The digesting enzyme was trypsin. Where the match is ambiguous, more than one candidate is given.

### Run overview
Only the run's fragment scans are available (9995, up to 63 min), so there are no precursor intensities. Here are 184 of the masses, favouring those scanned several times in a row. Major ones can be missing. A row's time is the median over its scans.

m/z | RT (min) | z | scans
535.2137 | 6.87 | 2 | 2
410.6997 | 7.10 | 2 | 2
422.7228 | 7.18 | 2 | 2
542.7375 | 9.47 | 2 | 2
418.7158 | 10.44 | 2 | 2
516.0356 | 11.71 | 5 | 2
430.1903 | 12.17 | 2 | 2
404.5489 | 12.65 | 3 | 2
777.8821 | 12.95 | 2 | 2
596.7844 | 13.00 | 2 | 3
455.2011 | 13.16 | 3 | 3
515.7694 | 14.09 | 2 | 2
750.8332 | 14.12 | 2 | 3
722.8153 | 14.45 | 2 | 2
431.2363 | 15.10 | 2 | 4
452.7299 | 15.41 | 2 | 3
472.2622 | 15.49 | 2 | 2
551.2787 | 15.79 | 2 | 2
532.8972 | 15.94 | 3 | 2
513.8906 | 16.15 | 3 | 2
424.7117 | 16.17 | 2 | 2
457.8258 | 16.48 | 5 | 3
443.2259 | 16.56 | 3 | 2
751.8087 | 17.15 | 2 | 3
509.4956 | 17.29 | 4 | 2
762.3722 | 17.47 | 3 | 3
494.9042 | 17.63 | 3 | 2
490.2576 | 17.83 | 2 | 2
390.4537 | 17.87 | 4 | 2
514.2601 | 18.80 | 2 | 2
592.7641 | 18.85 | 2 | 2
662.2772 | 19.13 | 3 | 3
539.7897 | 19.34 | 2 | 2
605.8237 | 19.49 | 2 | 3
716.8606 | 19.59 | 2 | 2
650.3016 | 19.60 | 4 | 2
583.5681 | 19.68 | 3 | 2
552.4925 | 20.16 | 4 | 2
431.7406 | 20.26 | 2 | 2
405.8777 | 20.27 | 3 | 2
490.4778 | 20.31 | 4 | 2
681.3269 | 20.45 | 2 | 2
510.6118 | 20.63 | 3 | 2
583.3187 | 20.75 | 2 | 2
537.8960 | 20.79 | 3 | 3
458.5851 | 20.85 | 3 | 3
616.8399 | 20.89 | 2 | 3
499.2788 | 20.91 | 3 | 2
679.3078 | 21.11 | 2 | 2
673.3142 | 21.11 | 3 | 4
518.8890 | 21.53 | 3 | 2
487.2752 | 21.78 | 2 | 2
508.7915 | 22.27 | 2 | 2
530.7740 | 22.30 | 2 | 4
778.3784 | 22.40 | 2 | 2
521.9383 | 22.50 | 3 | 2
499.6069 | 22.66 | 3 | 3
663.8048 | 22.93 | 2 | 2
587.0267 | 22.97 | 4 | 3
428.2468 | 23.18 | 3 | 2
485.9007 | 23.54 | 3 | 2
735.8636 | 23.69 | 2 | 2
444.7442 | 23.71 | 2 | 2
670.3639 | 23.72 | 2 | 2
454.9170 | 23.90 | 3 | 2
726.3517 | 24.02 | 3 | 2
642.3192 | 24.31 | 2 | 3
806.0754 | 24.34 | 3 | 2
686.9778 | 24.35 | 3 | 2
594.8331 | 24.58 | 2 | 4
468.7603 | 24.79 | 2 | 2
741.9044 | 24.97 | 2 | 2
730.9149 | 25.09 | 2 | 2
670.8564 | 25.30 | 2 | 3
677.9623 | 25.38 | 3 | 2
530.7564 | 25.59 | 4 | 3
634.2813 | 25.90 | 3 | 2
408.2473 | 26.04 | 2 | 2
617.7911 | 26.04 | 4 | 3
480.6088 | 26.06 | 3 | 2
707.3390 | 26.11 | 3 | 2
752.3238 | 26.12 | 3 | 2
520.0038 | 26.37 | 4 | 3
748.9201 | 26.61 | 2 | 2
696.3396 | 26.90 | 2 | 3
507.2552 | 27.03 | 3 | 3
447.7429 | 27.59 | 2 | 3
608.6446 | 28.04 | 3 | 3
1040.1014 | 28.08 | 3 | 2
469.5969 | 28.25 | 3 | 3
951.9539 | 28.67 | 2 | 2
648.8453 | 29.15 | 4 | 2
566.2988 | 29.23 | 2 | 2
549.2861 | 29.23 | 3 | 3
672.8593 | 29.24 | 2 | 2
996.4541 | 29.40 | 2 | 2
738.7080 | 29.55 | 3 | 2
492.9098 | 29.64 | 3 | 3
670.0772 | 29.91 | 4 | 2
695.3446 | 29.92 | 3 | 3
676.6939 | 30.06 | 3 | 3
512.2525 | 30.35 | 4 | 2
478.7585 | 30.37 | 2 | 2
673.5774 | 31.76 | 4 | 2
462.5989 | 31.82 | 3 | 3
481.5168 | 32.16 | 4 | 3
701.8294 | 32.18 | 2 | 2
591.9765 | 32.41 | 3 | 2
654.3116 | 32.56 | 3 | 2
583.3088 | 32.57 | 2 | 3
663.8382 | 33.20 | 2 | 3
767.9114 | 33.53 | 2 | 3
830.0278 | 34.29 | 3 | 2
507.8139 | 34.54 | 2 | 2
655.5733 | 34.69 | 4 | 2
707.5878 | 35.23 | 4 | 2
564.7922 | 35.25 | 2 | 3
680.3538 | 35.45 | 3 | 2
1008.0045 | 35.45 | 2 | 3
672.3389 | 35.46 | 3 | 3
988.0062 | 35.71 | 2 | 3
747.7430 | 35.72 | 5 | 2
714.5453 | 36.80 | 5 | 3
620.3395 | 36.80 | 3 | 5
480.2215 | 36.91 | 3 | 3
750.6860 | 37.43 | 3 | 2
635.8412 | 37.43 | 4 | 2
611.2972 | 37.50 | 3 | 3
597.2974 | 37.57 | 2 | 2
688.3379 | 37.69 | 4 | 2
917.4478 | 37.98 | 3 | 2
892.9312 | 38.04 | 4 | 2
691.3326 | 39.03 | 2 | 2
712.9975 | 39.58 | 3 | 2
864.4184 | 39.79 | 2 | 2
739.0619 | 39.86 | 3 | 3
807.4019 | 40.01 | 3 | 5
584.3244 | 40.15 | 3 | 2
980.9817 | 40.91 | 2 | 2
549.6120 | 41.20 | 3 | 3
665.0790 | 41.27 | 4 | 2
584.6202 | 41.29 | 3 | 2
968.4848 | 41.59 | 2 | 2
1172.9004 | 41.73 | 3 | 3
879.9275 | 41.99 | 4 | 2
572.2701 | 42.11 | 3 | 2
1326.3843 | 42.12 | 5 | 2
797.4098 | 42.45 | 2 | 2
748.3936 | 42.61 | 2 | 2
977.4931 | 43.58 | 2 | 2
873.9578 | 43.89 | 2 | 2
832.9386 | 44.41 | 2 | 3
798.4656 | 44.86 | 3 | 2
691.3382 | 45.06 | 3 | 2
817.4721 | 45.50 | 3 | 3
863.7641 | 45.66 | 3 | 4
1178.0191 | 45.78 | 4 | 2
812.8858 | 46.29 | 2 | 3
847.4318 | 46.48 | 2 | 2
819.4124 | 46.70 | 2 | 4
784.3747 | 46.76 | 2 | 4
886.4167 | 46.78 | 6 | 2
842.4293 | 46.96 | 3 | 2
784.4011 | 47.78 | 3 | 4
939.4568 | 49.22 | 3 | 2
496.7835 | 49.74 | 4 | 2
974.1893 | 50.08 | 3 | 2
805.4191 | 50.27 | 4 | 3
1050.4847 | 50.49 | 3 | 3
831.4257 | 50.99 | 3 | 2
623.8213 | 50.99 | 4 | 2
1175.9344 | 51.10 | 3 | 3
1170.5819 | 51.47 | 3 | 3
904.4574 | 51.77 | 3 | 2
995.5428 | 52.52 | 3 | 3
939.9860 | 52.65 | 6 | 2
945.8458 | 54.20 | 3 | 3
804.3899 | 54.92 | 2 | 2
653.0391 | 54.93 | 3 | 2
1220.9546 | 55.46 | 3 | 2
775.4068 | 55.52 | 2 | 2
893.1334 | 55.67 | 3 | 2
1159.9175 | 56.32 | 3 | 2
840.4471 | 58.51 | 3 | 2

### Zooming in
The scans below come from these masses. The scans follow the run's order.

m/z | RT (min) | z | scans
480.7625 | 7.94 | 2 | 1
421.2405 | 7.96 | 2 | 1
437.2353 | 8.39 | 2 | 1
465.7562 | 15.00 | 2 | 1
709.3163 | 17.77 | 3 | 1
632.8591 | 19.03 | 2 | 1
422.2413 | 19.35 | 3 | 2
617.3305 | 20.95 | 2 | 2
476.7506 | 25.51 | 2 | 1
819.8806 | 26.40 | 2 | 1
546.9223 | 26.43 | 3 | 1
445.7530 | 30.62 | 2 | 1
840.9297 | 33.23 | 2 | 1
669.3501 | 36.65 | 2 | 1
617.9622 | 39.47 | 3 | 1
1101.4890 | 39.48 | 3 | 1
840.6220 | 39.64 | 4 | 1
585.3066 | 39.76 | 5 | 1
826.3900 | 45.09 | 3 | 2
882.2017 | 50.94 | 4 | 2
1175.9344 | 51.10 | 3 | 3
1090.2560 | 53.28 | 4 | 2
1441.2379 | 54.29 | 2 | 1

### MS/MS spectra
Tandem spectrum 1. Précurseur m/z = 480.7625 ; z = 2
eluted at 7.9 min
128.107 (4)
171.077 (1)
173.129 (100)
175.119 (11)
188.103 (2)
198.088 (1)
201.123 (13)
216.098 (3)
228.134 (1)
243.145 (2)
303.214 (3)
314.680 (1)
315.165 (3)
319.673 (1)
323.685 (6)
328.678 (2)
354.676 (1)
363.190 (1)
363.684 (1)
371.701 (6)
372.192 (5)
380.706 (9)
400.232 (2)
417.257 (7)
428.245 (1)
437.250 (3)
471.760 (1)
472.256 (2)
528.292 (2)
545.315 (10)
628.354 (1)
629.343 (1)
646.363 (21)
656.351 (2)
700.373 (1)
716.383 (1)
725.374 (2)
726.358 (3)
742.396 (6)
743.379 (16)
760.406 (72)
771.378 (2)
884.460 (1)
What it could be:
  SINTQNKR 99%
Explained peaks: 175.12 [y1] | 303.21 [y2] | 417.26 [y3] | 545.32 [y4] | 646.36 [y5] | 323.69 [y5²⁺] | 760.41 [y6] | 380.71 [y6²⁺] | 437.25 [y7²⁺] | 201.12 [b2] | 315.17 [b3] | 400.23 [y3-NH3] | 528.29 [y4-NH3] | 628.35 [y5-H2O] | 629.34 [y5-NH3] | 314.68 [y5-H2O²⁺] | 742.40 [y6-H2O] | 743.38 [y6-NH3] | 371.70 [y6-H2O²⁺] | 372.19 [y6-NH3²⁺] | 428.25 [y7-H2O²⁺] | 173.13 [a2] | 471.76 [p-H2O²⁺] | 472.26 [p-NH3²⁺] | 188.10 [int. NT-CO] | 198.09 [int. NT-H2O] | 216.10 [int. NT] | 228.13 [int. IN] | 243.15 [int. NK]

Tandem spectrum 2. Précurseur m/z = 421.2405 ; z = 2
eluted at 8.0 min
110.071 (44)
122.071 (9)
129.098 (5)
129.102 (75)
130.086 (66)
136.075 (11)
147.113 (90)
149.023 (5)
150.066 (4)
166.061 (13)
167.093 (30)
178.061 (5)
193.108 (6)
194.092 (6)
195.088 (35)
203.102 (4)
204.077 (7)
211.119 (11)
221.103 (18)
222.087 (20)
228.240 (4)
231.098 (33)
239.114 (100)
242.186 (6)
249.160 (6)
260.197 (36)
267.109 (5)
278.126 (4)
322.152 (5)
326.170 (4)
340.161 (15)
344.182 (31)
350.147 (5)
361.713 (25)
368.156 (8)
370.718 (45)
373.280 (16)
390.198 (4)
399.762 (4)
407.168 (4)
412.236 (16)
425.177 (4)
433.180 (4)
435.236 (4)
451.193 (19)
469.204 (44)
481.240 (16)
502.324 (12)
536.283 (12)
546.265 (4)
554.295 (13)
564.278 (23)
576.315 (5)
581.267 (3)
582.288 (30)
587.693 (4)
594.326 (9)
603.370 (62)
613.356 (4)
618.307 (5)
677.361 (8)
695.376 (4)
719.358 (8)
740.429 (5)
What it could be:
  THTEILK 99%
Explained peaks: 147.11 [y1] | 260.20 [y2] | 373.28 [y3] | 502.32 [y4] | 603.37 [y5] | 740.43 [y6] | 370.72 [y6²⁺] | 239.11 [b2] | 340.16 [b3] | 469.20 [b4] | 582.29 [b5] | 695.38 [b6] | 129.10 [y1-H2O] | 130.09 [y1-NH3] | 242.19 [y2-H2O] | 361.71 [y6-H2O²⁺] | 221.10 [b2-H2O] | 322.15 [b3-H2O] | 451.19 [b4-H2O] | 564.28 [b5-H2O] | 677.36 [b6-H2O] | 211.12 [a2] | 554.30 [a5] | 412.24 [p-H2O²⁺] | 203.10 [int. TE-CO] | 231.10 [int. TE] | 326.17 [int. TEI-H2O] | 344.18 [int. TEI] | 350.15 [int. HTE-H2O] | 368.16 [int. HTE] | 481.24 [int. HTEI] | 110.07 [H immonium]

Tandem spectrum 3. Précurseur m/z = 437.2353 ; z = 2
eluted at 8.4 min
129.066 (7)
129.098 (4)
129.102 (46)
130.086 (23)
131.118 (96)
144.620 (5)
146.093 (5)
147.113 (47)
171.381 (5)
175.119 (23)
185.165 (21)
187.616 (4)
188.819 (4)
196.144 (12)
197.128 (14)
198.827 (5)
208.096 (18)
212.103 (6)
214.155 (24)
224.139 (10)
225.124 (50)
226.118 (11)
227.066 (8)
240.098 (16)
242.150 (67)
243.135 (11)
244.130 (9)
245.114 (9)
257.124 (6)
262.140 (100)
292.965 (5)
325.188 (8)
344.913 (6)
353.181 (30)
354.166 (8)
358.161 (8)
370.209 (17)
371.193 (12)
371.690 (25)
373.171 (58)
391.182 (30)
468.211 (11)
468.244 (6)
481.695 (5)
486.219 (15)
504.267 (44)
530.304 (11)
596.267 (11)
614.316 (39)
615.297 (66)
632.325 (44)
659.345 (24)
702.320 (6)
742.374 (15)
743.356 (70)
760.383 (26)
What it could be:
  LQQLEDK 99%
Explained peaks: 147.11 [y1] | 262.14 [y2] | 391.18 [y3] | 504.27 [y4] | 632.33 [y5] | 760.38 [y6] | 242.15 [b2] | 370.21 [b3] | 129.10 [y1-H2O] | 130.09 [y1-NH3] | 244.13 [y2-H2O] | 245.11 [y2-NH3] | 373.17 [y3-H2O] | 614.32 [y5-H2O] | 615.30 [y5-NH3] | 742.37 [y6-H2O] | 743.36 [y6-NH3] | 371.69 [y6-H2O²⁺] | 224.14 [b2-H2O] | 225.12 [b2-NH3] | 353.18 [b3-NH3] | 214.16 [a2] | 243.14 [int. LE] | 257.12 [int. QQ] | 358.16 [int. LED] | 371.19 [int. QLE] | 486.22 [int. QLED]

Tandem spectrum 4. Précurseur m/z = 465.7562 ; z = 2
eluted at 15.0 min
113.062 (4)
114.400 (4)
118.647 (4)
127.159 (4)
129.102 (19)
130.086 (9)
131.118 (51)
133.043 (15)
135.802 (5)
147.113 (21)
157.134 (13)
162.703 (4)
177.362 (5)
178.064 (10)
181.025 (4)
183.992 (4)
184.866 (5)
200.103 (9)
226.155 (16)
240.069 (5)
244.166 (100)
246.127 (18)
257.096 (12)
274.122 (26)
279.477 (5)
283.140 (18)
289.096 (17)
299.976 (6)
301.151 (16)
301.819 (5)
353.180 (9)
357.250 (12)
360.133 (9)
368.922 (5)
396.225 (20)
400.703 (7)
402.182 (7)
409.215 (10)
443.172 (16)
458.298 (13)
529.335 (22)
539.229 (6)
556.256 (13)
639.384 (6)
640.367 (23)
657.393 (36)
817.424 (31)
What it could be:
  LC(cam)QATLPK 99%
Explained peaks: 147.11 [y1] | 244.17 [y2] | 357.25 [y3] | 458.30 [y4] | 529.34 [y5] | 657.39 [y6] | 817.42 [y7] | 409.22 [y7²⁺] | 274.12 [b2] | 402.18 [b3] | 129.10 [y1-H2O] | 130.09 [y1-NH3] | 226.16 [y2-H2O] | 639.38 [y6-H2O] | 640.37 [y6-NH3] | 400.70 [y7-NH3²⁺] | 556.26 [b5-H2O] | 246.13 [a2] | 200.10 [int. QA] | 283.14 [int. QAT-H2O] | 289.10 [int. C(cam)Q] | 301.15 [int. QAT] | 360.13 [int. C(cam)QA] | 133.04 [C(cam) immonium]

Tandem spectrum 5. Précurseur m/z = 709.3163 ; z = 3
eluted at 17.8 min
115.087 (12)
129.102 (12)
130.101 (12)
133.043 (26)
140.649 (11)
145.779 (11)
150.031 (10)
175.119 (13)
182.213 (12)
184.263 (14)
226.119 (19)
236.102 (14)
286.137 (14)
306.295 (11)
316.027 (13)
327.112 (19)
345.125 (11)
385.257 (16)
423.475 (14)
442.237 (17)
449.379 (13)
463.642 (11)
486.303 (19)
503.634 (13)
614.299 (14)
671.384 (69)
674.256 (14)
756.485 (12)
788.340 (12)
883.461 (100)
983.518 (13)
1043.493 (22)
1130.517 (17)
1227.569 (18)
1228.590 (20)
What it could be:
  VNC(cam)DQGPQPSC(cam)PDGQTPLR 99%
Explained peaks: 175.12 [y1] | 385.26 [y3] | 486.30 [y4] | 671.38 [y6] | 883.46 [y8] | 442.24 [y8²⁺] | 1043.49 [y9] | 1130.52 [y10] | 1227.57 [y11] | 614.30 [y11²⁺] | 674.26 [b6] | 226.12 [int. PQ] | 327.11 [int. PSC(cam)-H2O] | 345.13 [int. PSC(cam)] | 133.04 [C(cam) immonium]

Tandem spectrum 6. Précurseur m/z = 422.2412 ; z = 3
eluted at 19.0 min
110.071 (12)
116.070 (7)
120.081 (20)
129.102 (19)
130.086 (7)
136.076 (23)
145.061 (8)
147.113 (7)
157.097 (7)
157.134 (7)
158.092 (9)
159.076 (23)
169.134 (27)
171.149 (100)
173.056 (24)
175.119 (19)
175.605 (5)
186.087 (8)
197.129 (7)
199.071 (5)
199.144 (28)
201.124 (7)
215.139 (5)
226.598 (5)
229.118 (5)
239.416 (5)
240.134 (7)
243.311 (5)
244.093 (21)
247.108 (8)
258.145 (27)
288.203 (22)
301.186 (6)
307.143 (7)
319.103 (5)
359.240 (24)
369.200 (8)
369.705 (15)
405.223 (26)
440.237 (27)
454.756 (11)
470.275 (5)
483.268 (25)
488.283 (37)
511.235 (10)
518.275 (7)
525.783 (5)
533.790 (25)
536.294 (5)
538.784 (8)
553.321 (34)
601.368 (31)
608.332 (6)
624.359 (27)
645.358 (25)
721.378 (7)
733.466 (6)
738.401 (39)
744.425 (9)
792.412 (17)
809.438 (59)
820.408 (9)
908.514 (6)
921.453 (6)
What it could be:
  VVTGVANALAH(cam)R 90%
Explained peaks: 175.12 [y1] | 369.20 [y2] | 440.24 [y3] | 553.32 [y4] | 624.36 [y5] | 738.40 [y6] | 369.71 [y6²⁺] | 809.44 [y7] | 405.22 [y7²⁺] | 908.51 [y8] | 454.76 [y8²⁺] | 483.27 [y9²⁺] | 533.79 [y10²⁺] | 199.14 [b2] | 158.09 [y1-NH3] | 536.29 [y4-NH3] | 721.38 [y6-NH3] | 792.41 [y7-NH3] | 171.15 [a2] | 129.10 [int. GV-CO] | 157.10 [int. GV] | 159.08 [int. TG] | 186.09 [int. AN] | 201.12 [int. VT] | 240.13 [int. VTG-H2O] | 258.15 [int. VTG] | 110.07 [H immonium]

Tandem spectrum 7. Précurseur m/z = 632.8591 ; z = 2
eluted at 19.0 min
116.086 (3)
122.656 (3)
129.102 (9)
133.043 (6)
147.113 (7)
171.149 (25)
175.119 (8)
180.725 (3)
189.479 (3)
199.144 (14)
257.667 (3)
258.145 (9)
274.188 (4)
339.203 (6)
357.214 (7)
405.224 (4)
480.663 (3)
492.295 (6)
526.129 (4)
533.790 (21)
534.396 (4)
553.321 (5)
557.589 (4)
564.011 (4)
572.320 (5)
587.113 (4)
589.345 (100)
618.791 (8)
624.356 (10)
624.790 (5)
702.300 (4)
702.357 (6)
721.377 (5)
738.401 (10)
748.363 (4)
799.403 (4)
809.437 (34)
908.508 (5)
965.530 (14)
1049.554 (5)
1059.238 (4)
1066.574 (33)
The same neutral mass as scan 6, at another charge and at about the same time. Shared peaks include that scan's y1, y4, y5, y6, y7, y7²⁺, y8 and y10²⁺.
What it could be:
  VVTGVANALAH(cam)R 70%
Explained peaks: 175.12 [y1] | 553.32 [y4] | 624.36 [y5] | 738.40 [y6] | 809.44 [y7] | 405.22 [y7²⁺] | 908.51 [y8] | 965.53 [y9] | 1066.57 [y10] | 533.79 [y10²⁺] | 199.14 [b2] | 357.21 [b4] | 721.38 [y6-NH3] | 1049.55 [y10-NH3] | 339.20 [b4-H2O] | 171.15 [a2] | 258.15 [int. VTG]

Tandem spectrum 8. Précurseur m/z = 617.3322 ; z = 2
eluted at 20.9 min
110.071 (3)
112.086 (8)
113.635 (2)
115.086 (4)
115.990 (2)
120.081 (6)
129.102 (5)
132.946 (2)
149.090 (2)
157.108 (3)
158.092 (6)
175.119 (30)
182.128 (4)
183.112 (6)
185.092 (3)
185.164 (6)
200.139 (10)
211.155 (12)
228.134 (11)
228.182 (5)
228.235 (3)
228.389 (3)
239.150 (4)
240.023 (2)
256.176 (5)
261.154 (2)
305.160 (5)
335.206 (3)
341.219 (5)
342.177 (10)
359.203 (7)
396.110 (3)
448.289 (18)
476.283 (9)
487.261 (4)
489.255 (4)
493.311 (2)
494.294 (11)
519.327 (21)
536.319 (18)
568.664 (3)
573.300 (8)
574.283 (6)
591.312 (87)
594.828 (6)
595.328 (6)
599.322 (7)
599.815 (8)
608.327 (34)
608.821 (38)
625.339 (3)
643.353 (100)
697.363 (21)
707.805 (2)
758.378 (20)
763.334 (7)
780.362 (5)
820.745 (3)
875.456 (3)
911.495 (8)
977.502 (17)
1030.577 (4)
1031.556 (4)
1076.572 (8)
What it could be:
  QRKETDLTSR 50%
  QKRETDLTSR 10%
Two adjacent residues could be the other way round.
Explained peaks for the first candidate: 175.12 [y1] | 476.28 [y4] | 591.31 [y5] | 643.35 [b5] | 758.38 [b6] | 157.11 [y1-H2O] | 158.09 [y1-NH3] | 573.30 [y5-H2O] | 574.28 [y5-NH3] | 625.34 [b5-H2O] | 608.33 [p-H2O²⁺] | 608.82 [p-NH3²⁺] | 112.09 [R-NH3 immonium]

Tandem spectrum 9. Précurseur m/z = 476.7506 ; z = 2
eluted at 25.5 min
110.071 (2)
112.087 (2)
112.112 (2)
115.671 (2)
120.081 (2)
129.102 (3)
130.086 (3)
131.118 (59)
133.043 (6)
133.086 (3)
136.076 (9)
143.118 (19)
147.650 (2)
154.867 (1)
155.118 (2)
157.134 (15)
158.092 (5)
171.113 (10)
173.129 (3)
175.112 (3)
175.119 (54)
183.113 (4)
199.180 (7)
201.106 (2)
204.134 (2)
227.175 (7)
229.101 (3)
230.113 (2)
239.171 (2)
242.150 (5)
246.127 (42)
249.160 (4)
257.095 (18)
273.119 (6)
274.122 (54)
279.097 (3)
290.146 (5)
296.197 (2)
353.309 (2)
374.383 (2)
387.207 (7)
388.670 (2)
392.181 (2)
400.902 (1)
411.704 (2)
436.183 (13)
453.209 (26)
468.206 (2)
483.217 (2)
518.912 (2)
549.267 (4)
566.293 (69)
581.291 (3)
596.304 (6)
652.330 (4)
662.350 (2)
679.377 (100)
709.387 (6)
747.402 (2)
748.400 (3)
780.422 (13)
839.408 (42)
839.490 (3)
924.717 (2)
What it could be:
  LC(cam)ILYDR 99%
Explained peaks: 175.12 [y1] | 290.15 [y2] | 453.21 [y3] | 566.29 [y4] | 679.38 [y5] | 839.41 [y6] | 274.12 [b2] | 387.21 [b3] | 158.09 [y1-NH3] | 273.12 [y2-NH3] | 436.18 [y3-NH3] | 549.27 [y4-NH3] | 662.35 [y5-NH3] | 246.13 [a2] | 199.18 [int. IL-CO] | 227.18 [int. IL] | 279.10 [int. YD] | 392.18 [int. LYD] | 112.09 [R-NH3 immonium] | 133.04 [C(cam) immonium] | 136.08 [Y immonium]

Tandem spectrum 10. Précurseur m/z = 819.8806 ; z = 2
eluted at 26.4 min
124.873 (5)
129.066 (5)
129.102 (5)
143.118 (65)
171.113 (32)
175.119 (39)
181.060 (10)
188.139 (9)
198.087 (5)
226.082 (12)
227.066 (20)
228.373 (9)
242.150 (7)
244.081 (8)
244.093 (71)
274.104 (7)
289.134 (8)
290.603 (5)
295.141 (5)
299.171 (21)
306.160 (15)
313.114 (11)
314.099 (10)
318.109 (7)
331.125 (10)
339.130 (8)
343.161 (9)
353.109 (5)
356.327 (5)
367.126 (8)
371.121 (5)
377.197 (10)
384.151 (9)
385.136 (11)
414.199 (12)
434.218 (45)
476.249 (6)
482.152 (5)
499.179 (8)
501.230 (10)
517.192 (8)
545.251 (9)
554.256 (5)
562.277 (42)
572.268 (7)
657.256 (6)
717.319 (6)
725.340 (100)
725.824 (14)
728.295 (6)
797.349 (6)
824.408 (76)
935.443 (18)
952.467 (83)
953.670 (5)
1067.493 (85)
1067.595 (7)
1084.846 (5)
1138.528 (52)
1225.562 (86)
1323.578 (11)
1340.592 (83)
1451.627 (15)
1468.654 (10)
What it could be:
  GLQDSADQVYQGAMR 99%
Explained peaks: 175.12 [y1] | 306.16 [y2] | 377.20 [y3] | 434.22 [y4] | 562.28 [y5] | 725.34 [y6] | 824.41 [y7] | 952.47 [y8] | 1067.49 [y9] | 1138.53 [y10] | 1225.56 [y11] | 1340.59 [y12] | 1468.65 [y13] | 171.11 [b2] | 299.17 [b3] | 414.20 [b4] | 501.23 [b5] | 572.27 [b6] | 289.13 [y2-NH3] | 545.25 [y5-NH3] | 935.44 [y8-NH3] | 1451.63 [y13-NH3] | 725.82 [y13-H2O²⁺] | 554.26 [b6-H2O] | 797.35 [b8-H2O] | 143.12 [a2] | 129.07 [int. GA] | 242.15 [int. LQ] | 244.09 [int. QD] | 274.10 [int. DSA] | 313.11 [int. QDS-H2O] | 331.13 [int. QDS] | 343.16 [int. DQV]

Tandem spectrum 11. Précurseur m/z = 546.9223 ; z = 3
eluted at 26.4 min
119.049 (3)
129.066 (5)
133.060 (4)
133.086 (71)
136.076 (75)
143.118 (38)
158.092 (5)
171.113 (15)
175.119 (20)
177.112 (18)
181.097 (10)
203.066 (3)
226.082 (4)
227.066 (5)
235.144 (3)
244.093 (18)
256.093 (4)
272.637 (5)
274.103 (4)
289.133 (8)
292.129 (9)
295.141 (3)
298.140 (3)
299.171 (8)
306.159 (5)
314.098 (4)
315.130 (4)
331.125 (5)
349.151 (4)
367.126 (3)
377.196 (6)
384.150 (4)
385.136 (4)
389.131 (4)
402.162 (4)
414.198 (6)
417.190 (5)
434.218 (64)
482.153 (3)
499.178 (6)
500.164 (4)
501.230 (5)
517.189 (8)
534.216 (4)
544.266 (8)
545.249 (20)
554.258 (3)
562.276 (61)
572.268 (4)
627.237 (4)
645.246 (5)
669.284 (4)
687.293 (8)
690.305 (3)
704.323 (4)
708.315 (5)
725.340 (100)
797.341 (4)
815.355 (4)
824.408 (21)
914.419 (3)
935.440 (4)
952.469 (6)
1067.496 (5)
Same neutral mass as scan 10, in a different charge state and at about the same time. Shared peaks include scan 10's y2, y3, y4, y5, y6, y7, y8 and y9.
What it could be:
  GLQDSADQVYQGAMR 99%
Explained peaks: 175.12 [y1] | 306.16 [y2] | 377.20 [y3] | 434.22 [y4] | 562.28 [y5] | 725.34 [y6] | 824.41 [y7] | 952.47 [y8] | 1067.50 [y9] | 171.11 [b2] | 299.17 [b3] | 414.20 [b4] | 501.23 [b5] | 572.27 [b6] | 687.29 [b7] | 815.36 [b8] | 914.42 [b9] | 158.09 [y1-NH3] | 289.13 [y2-NH3] | 417.19 [y4-NH3] | 545.25 [y5-NH3] | 708.32 [y6-NH3] | 935.44 [y8-NH3] | 554.26 [b6-H2O] | 669.28 [b7-H2O] | 797.34 [b8-H2O] | 143.12 [a2] | 129.07 [int. GA] | 203.07 [int. DS] | 244.09 [int. QD] | 256.09 [int. DSA-H2O] | 274.10 [int. DSA] | 292.13 [int. YQ] | 315.13 [int. ADQ] | 331.13 [int. QDS] | 349.15 [int. YQG] | 389.13 [int. DSAD] | 402.16 [int. QDSA] | 136.08 [Y immonium]

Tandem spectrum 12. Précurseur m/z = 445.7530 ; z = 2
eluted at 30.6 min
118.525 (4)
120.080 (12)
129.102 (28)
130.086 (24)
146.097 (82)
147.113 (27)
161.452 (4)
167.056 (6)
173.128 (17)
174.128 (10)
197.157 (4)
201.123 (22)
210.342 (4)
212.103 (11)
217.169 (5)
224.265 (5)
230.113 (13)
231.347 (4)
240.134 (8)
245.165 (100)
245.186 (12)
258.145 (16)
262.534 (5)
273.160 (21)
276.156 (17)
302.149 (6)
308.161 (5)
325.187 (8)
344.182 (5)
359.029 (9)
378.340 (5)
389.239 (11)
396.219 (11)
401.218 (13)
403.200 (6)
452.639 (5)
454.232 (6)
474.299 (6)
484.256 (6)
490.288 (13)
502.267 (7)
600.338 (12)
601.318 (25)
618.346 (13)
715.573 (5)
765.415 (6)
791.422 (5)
What it could be:
  (+26)-VFQTLEK 85%
Explained peaks: 147.11 [y1] | 276.16 [y2] | 389.24 [y3] | 490.29 [y4] | 618.35 [y5] | 765.42 [y6] | 273.16 [b2] | 401.22 [b3] | 502.27 [b4] | 129.10 [y1-H2O] | 130.09 [y1-NH3] | 258.15 [y2-H2O] | 600.34 [y5-H2O] | 601.32 [y5-NH3] | 484.26 [b4-H2O] | 245.17 [a2] | 212.10 [int. QT-H2O] | 230.11 [int. QT] | 344.18 [int. TLE] | 120.08 [F immonium]

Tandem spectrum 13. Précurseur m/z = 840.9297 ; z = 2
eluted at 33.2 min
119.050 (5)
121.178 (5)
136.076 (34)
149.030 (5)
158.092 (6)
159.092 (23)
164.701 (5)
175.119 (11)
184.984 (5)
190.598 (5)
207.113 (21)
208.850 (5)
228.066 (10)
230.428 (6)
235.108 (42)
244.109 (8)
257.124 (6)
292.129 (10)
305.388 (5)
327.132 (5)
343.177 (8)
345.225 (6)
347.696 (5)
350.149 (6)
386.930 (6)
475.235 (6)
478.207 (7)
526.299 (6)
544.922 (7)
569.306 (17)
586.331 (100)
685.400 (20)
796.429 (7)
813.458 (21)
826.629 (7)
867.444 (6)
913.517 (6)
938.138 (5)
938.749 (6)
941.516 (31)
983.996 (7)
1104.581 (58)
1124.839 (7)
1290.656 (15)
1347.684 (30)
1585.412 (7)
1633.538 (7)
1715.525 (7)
What it could be:
  YAVGWYQQVPGSGLR 99%
Explained peaks: 175.12 [y1] | 345.23 [y3] | 586.33 [y6] | 685.40 [y7] | 813.46 [y8] | 941.52 [y9] | 1104.58 [y10] | 1290.66 [y11] | 1347.68 [y12] | 235.11 [b2] | 158.09 [y1-NH3] | 569.31 [y6-NH3] | 796.43 [y8-NH3] | 207.11 [a2] | 244.11 [int. GW] | 257.12 [int. QQ] | 292.13 [int. YQ] | 343.18 [int. VGW] | 350.15 [int. WY] | 478.21 [int. WYQ] | 136.08 [Y immonium] | 159.09 [W immonium]

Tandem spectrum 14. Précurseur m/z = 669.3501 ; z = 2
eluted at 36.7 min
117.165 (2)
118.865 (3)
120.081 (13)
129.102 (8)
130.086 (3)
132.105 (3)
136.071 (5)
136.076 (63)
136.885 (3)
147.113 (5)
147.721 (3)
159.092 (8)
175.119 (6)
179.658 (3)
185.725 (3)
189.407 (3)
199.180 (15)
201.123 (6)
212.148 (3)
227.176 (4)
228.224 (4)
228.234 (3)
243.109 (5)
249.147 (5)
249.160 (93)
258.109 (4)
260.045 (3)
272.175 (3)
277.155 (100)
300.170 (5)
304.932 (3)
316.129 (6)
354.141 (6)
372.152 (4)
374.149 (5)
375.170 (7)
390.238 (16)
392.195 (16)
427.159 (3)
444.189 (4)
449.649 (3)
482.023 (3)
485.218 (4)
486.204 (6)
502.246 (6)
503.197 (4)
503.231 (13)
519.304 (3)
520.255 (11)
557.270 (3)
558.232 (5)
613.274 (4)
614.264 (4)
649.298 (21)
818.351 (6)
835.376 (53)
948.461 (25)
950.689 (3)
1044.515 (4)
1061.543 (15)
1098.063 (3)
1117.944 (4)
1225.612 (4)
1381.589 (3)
What it could be:
  IYIIWEQNMK 99%
Explained peaks: 147.11 [y1] | 392.20 [y3] | 520.26 [y4] | 649.30 [y5] | 835.38 [y6] | 948.46 [y7] | 1061.54 [y8] | 277.16 [b2] | 390.24 [b3] | 129.10 [y1-H2O] | 130.09 [y1-NH3] | 375.17 [y3-NH3] | 502.25 [y4-H2O] | 503.23 [y4-NH3] | 818.35 [y6-NH3] | 1044.52 [y8-NH3] | 249.16 [a2] | 199.18 [int. II-CO] | 227.18 [int. II] | 243.11 [int. QN] | 258.11 [int. EQ] | 272.18 [int. IW-CO] | 300.17 [int. IW] | 316.13 [int. WE] | 354.14 [int. EQN-H2O] | 372.15 [int. EQN] | 374.15 [int. QNM] | 444.19 [int. WEQ] | 557.27 [int. IWEQ] | 558.23 [int. WEQN] | 136.08 [Y immonium] | 159.09 [W immonium]

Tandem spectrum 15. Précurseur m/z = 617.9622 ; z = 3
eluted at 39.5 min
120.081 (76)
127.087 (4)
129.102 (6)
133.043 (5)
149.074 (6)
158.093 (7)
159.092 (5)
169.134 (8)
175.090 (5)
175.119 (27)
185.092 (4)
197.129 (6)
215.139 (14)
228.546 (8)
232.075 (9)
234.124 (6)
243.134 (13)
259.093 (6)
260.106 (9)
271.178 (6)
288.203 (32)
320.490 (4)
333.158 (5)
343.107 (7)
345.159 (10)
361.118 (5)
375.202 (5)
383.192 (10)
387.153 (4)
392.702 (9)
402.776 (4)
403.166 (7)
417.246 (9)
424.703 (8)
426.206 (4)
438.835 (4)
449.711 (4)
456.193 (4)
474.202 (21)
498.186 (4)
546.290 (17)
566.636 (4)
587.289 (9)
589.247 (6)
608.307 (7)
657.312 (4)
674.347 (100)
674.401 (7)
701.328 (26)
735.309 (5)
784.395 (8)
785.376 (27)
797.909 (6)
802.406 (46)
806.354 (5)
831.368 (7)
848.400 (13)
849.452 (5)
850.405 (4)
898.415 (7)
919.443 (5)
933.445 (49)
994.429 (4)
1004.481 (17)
What it could be:
  IEC(cam)ALNFAMQGAEEIR 99%
Explained peaks: 175.12 [y1] | 288.20 [y2] | 417.25 [y3] | 546.29 [y4] | 674.35 [y6] | 802.41 [y7] | 933.45 [y8] | 1004.48 [y9] | 243.13 [b2] | 403.17 [b3] | 474.20 [b4] | 587.29 [b5] | 701.33 [b6] | 848.40 [b7] | 919.44 [b8] | 158.09 [y1-NH3] | 271.18 [y2-NH3] | 784.40 [y7-H2O] | 785.38 [y7-NH3] | 392.70 [y7-H2O²⁺] | 456.19 [b4-H2O] | 831.37 [b7-NH3] | 215.14 [a2] | 232.08 [int. C(cam)A] | 259.09 [int. EE] | 260.11 [int. MQ] | 333.16 [int. NFA] | 343.11 [int. EC(cam)A-H2O] | 345.16 [int. C(cam)AL] | 361.12 [int. EC(cam)A] | 375.20 [int. LNF] | 387.15 [int. GAEE] | 120.08 [F immonium] | 133.04 [C(cam) immonium]

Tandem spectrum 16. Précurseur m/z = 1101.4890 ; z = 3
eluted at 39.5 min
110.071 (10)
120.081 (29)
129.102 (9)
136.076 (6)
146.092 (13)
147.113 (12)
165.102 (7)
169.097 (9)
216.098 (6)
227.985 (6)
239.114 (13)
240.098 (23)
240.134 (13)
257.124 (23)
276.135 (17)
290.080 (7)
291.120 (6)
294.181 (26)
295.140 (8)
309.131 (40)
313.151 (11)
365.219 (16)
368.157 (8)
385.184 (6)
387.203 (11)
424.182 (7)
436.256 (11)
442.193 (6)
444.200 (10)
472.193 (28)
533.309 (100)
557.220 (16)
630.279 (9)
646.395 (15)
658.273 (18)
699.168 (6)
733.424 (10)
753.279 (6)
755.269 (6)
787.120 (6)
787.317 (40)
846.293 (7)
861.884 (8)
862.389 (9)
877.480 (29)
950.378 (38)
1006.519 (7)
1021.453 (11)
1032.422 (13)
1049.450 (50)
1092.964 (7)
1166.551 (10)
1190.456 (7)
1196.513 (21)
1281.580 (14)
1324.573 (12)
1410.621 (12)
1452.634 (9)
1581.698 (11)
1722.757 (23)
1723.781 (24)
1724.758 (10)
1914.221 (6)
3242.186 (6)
What it could be:
  GNHYWEYVFQQQPSQEDC(cam)EGSSLPAAFK 99%
Explained peaks: 147.11 [y1] | 294.18 [y2] | 365.22 [y3] | 436.26 [y4] | 533.31 [y5] | 646.40 [y6] | 733.42 [y7] | 877.48 [y9] | 1006.52 [y10] | 1166.55 [y11] | 1281.58 [y12] | 1410.62 [y13] | 1722.76 [y16] | 861.88 [y16²⁺] | 309.13 [b3] | 472.19 [b4] | 658.27 [b5] | 787.32 [b6] | 950.38 [b7] | 1049.45 [b8] | 1196.51 [b9] | 1324.57 [b10] | 1452.63 [b11] | 129.10 [y1-H2O] | 291.12 [b3-H2O] | 1032.42 [b8-NH3] | 444.20 [a4] | 630.28 [a5] | 1021.45 [a8] | 169.10 [int. PA] | 216.10 [int. SQ] | 240.13 [int. PAA] | 257.12 [int. QQ] | 276.14 [int. FQ] | 290.08 [int. C(cam)E] | 295.14 [int. QPS-H2O] | 313.15 [int. QPS] | 385.18 [int. QQQ] | 387.20 [int. PAAF] | 442.19 [int. PSQE] | 557.22 [int. PSQED] | 110.07 [H immonium] | 120.08 [F immonium] | 136.08 [Y immonium] | 862.39 [y16²⁺+i]

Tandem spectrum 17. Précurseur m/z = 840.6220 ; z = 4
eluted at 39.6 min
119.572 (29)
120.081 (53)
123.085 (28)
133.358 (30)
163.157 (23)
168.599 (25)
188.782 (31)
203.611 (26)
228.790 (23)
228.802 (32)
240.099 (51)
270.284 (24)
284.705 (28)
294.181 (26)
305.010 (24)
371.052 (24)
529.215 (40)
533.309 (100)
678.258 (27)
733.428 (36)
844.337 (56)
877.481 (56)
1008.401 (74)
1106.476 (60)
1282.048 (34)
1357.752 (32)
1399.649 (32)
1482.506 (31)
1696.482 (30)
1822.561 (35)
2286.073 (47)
What it could be:
  GNH(cam)YWEYVFQQQPSQEDC(cam)EGSSLPAAFK 20%
  (cam)-GNHYWEYVFQQQPSQEDC(cam)EGSSLPAAFK 20%
The site of the modification is ambiguous.
Explained peaks for the first candidate: 294.18 [y2] | 533.31 [y5] | 733.43 [y7] | 877.48 [y9] | 529.22 [b4] | 844.34 [b6] | 1106.48 [b8] | 120.08 [F immonium]

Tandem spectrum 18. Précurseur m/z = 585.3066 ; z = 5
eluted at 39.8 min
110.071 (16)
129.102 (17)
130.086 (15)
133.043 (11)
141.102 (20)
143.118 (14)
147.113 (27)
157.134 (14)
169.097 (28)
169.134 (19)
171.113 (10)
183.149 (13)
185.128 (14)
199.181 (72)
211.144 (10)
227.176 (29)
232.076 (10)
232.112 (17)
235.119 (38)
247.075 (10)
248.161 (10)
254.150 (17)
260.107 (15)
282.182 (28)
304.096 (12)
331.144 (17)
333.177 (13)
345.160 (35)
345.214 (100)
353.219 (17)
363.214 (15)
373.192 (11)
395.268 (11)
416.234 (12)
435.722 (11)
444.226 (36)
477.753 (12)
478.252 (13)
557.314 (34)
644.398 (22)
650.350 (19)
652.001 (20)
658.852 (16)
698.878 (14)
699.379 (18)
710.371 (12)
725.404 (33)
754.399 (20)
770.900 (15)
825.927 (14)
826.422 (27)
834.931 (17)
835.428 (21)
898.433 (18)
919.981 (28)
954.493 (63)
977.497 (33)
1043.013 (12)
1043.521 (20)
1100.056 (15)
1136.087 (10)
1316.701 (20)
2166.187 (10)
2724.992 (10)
What it could be:
  IAC(cam)VLPALMDGIQSHPHKPFYTIGEK 99%
Explained peaks: 147.11 [y1] | 333.18 [y3] | 710.37 [y6] | 954.49 [y8] | 477.75 [y8²⁺] | 1316.70 [y11] | 658.85 [y11²⁺] | 770.90 [y13²⁺] | 834.93 [y14²⁺] | 919.98 [y16²⁺] | 977.50 [y17²⁺] | 652.00 [y17³⁺] | 1043.01 [y18²⁺] | 185.13 [b2] | 345.16 [b3] | 444.23 [b4] | 557.31 [b5] | 725.40 [b7] | 826.42 [b22³⁺] | 129.10 [y1-H2O] | 130.09 [y1-NH3] | 650.35 [y11-NH3²⁺] | 825.93 [y14-H2O²⁺] | 157.13 [a2] | 416.23 [a4] | 141.10 [int. PA-CO] | 143.12 [int. GI-CO] | 169.10 [int. PA] | 171.11 [int. GI] | 183.15 [int. LP-CO] | 211.14 [int. LP] | 232.08 [int. AC(cam)] | 232.11 [int. C(cam)V-CO] | 235.12 [int. HP] | 247.08 [int. MD] | 260.11 [int. C(cam)V] | 282.18 [int. LPA] | 304.10 [int. MDG] | 331.14 [int. AC(cam)V] | 363.21 [int. PHK] | 373.19 [int. C(cam)VL] | 395.27 [int. LPAL] | 110.07 [H immonium] | 133.04 [C(cam) immonium] | 478.25 [y8²⁺+i] | 835.43 [y14²⁺+i] | 1043.52 [y18²⁺+i]

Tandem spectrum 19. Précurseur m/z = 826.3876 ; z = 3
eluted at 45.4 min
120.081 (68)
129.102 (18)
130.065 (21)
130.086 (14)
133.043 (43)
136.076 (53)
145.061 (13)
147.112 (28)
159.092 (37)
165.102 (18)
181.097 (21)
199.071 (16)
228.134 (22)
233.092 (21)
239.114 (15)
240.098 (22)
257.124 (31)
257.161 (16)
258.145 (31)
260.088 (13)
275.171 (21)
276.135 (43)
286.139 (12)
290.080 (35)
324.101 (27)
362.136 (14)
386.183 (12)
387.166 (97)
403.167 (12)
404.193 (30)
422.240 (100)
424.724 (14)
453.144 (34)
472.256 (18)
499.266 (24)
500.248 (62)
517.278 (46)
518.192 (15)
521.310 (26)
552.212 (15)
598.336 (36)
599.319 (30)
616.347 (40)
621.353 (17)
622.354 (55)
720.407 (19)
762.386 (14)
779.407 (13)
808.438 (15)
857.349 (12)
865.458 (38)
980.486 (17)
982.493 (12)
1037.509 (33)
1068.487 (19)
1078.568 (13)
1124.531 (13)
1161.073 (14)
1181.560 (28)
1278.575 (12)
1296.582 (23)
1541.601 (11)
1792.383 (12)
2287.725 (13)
What it could be:
  QQFLVYC(cam)EIDGSGN(deam)GWTVFQK 99%
Explained peaks: 147.11 [y1] | 275.17 [y2] | 422.24 [y3] | 521.31 [y4] | 622.35 [y5] | 808.44 [y6] | 865.46 [y7] | 980.49 [y8] | 1037.51 [y9] | 1124.53 [y10] | 257.12 [b2] | 404.19 [b3] | 517.28 [b4] | 616.35 [b5] | 779.41 [b6] | 1068.49 [b8] | 1181.56 [b9] | 1296.58 [b10] | 129.10 [y1-H2O] | 130.09 [y1-NH3] | 257.16 [y2-H2O] | 258.15 [y2-NH3] | 424.72 [y7-NH3²⁺] | 239.11 [b2-H2O] | 240.10 [b2-NH3] | 386.18 [b3-H2O] | 387.17 [b3-NH3] | 499.27 [b4-H2O] | 500.25 [b4-NH3] | 598.34 [b5-H2O] | 599.32 [b5-NH3] | 762.39 [b6-NH3] | 1278.58 [b10-H2O] | 145.06 [int. GS] | 260.09 [int. DGS] | 276.14 [int. QF] | 286.14 [int. IDG] | 290.08 [int. C(cam)E] | 324.10 [int. YC(cam)] | 403.17 [int. C(cam)EI] | 453.14 [int. YC(cam)E] | 518.19 [int. C(cam)EID] | 552.21 [int. VYC(cam)E] | 120.08 [F immonium] | 133.04 [C(cam) immonium] | 136.08 [Y immonium] | 159.09 [W immonium]

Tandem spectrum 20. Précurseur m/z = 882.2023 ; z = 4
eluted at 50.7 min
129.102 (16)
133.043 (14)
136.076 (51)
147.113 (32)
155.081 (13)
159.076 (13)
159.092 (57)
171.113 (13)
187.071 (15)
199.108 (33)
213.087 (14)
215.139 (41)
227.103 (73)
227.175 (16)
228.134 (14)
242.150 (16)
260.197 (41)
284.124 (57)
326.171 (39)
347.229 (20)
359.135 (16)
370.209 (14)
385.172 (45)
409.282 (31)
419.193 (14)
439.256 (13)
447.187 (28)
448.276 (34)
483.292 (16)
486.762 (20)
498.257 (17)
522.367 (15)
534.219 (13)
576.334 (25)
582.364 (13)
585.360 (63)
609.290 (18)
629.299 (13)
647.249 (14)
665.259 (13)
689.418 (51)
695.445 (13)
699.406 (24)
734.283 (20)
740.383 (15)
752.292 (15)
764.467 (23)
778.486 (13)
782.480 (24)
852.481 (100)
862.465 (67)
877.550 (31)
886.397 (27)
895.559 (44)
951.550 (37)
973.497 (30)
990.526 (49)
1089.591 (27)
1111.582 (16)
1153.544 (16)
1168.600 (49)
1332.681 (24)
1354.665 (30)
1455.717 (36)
What it could be:
  LLLQQVSLPEVPGEYSMSVTGEGC(cam)VYLQTSLK 99%
Explained peaks: 147.11 [y1] | 260.20 [y2] | 347.23 [y3] | 448.28 [y4] | 576.33 [y5] | 689.42 [y6] | 852.48 [y7] | 951.55 [y8] | 1111.58 [y9] | 1168.60 [y10] | 1354.67 [y12] | 1455.72 [y13] | 1153.54 [y21²⁺] | 227.18 [b2] | 695.45 [b6] | 782.48 [b7] | 895.56 [b8] | 129.10 [y1-H2O] | 764.47 [b7-H2O] | 877.55 [b8-H2O] | 284.12 [int. PGE] | 326.17 [int. PEV] | 370.21 [int. LQQ] | 419.19 [int. MSVT] | 439.26 [int. LPEV] | 447.19 [int. PGEY] | 483.29 [int. LLQQ] | 534.22 [int. PGEYS] | 609.29 [int. PEVPGE] | 665.26 [int. PGEYSM] | 133.04 [C(cam) immonium] | 136.08 [Y immonium]

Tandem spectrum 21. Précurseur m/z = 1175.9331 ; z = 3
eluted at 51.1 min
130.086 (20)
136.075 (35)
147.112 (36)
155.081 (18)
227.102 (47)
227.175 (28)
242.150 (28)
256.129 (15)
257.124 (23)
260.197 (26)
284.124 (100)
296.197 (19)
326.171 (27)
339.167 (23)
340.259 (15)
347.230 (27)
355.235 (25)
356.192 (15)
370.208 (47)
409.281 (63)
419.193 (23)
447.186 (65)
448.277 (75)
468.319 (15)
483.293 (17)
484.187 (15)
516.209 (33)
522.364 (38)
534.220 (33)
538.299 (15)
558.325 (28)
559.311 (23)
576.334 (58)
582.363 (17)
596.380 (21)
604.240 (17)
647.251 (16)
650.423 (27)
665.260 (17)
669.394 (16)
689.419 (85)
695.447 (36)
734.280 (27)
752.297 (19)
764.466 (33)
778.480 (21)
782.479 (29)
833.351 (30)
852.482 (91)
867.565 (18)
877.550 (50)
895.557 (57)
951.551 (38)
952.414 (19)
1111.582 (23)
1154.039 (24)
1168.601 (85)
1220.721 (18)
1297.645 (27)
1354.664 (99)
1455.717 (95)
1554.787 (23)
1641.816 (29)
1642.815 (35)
The same neutral mass as scan 20, at another charge and at about the same time. Shared peaks include that scan's y5, y6, y7, y8, y9, y10, y12 and y13.
What it could be:
  LLLQQVSLPEVPGEYSMSVTGEGC(cam)VYLQTSLK 99%
Explained peaks: 147.11 [y1] | 260.20 [y2] | 347.23 [y3] | 448.28 [y4] | 576.33 [y5] | 689.42 [y6] | 852.48 [y7] | 951.55 [y8] | 1111.58 [y9] | 1168.60 [y10] | 1297.65 [y11] | 1354.66 [y12] | 1455.72 [y13] | 1554.79 [y14] | 1641.82 [y15] | 227.18 [b2] | 340.26 [b3] | 468.32 [b4] | 596.38 [b5] | 695.45 [b6] | 782.48 [b7] | 895.56 [b8] | 1220.72 [b11] | 130.09 [y1-NH3] | 558.33 [y5-H2O] | 559.31 [y5-NH3] | 764.47 [b7-H2O] | 877.55 [b8-H2O] | 867.57 [a8] | 155.08 [int. PG] | 227.10 [int. PE] | 242.15 [int. LQ] | 257.12 [int. QQ] | 284.12 [int. PGE] | 326.17 [int. PEV] | 355.24 [int. LLQ] | 356.19 [int. QQV] | 370.21 [int. LQQ] | 419.19 [int. MSVT] | 447.19 [int. PGEY] | 483.29 [int. LLQQ] | 534.22 [int. PGEYS] | 665.26 [int. PGEYSM] | 136.08 [Y immonium] | 1642.82 [y15+i]

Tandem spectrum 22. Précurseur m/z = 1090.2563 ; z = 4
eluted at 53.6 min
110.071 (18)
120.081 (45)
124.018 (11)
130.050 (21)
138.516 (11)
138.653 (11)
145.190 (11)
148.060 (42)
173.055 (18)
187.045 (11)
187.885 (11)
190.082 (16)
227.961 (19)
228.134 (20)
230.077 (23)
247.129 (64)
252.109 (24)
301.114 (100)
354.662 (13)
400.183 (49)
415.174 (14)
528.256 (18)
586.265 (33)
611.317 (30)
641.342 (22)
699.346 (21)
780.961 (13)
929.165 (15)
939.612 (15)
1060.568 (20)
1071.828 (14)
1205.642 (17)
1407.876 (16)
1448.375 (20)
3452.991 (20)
What it could be:
  GDQVWLQVYEGENHN(deam)GVYADNVNDSTFTGFLLYHNIVE 30%
  GDQVWLQVYEGENHNGVYADNVNDSTFTGFLLYHNIVE picked at isotope +1 15%
  GDQVWLQVYEGENHNGVYADN(deam)VNDSTFTGFLLYHNIVE 5%
  GDQVWLQVYEGEN(deam)HNGVYADNVNDSTFTGFLLYHNIVE 5%
Either deamidation, or the instrument picked a heavier isotope.
Explained peaks for the first candidate: 148.06 [y1] | 247.13 [y2] | 611.32 [y5] | 173.06 [b2] | 301.11 [b3] | 400.18 [b4] | 586.27 [b5] | 699.35 [b6] | 130.05 [y1-H2O] | 228.13 [int. QV] | 230.08 [int. DN] | 252.11 [int. NH] | 415.17 [int. YHN] | 528.26 [int. LYHN] | 110.07 [H immonium] | 120.08 [F immonium]

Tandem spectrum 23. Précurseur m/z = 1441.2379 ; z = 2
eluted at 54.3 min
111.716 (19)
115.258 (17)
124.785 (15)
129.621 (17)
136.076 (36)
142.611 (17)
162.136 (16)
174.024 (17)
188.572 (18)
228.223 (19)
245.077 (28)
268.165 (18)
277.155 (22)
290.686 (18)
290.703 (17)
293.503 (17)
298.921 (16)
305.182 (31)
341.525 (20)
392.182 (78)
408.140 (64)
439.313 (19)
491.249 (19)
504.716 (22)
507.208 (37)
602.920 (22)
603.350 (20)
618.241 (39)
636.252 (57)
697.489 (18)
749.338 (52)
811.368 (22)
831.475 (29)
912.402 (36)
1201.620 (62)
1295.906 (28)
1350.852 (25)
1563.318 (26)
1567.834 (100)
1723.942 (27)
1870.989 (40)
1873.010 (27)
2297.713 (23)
What it could be:
  EDYLDIYVFGVGPLVNQENINALASK 90%
Explained peaks: 305.18 [y3] | 603.35 [y6] | 1201.62 [y11] | 1567.83 [y15] | 1723.94 [y17] | 1870.99 [y18] | 245.08 [b2] | 408.14 [b3] | 636.25 [b5] | 749.34 [b6] | 912.40 [b7] | 618.24 [b5-H2O] | 268.17 [int. GPL] | 277.16 [int. YL] | 392.18 [int. DYL] | 491.25 [int. DIYV] | 507.21 [int. DYLD] | 136.08 [Y immonium]

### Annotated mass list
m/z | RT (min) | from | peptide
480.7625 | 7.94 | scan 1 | SINTQNKR
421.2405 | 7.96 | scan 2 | THTEILK
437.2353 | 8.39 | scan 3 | LQQLEDK
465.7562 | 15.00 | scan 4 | LC(cam)QATLPK
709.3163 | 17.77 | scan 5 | VNC(cam)DQGPQPSC(cam)PDGQTPLR
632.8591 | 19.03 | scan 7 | VVTGVANALAH(cam)R (uncertain)
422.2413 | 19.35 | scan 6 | VVTGVANALAH(cam)R
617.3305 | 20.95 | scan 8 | QRKETDLTSR (only a guess)
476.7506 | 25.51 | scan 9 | LC(cam)ILYDR
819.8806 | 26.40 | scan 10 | GLQDSADQVYQGAMR
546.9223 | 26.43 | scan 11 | GLQDSADQVYQGAMR
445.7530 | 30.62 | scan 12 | (+26)-VFQTLEK
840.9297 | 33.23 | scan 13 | YAVGWYQQVPGSGLR
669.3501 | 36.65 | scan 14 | IYIIWEQNMK
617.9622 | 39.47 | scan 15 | IEC(cam)ALNFAMQGAEEIR
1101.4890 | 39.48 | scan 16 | GNHYWEYVFQQQPSQEDC(cam)EGSSLPAAFK
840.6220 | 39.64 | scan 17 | GNH(cam)YWEYVFQQQPSQEDC(cam)EGSSLPAAFK (only a guess)
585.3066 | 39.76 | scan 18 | IAC(cam)VLPALMDGIQSHPHKPFYTIGEK
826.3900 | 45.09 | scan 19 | QQFLVYC(cam)EIDGSGN(deam)GWTVFQK
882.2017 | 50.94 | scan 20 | LLLQQVSLPEVPGEYSMSVTGEGC(cam)VYLQTSLK
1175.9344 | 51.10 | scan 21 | LLLQQVSLPEVPGEYSMSVTGEGC(cam)VYLQTSLK
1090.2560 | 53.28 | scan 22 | GDQVWLQVYEGENHN(deam)GVYADNVNDSTFTGFLLYHNIVE (only a guess)
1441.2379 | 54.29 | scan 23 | EDYLDIYVFGVGPLVNQENINALASK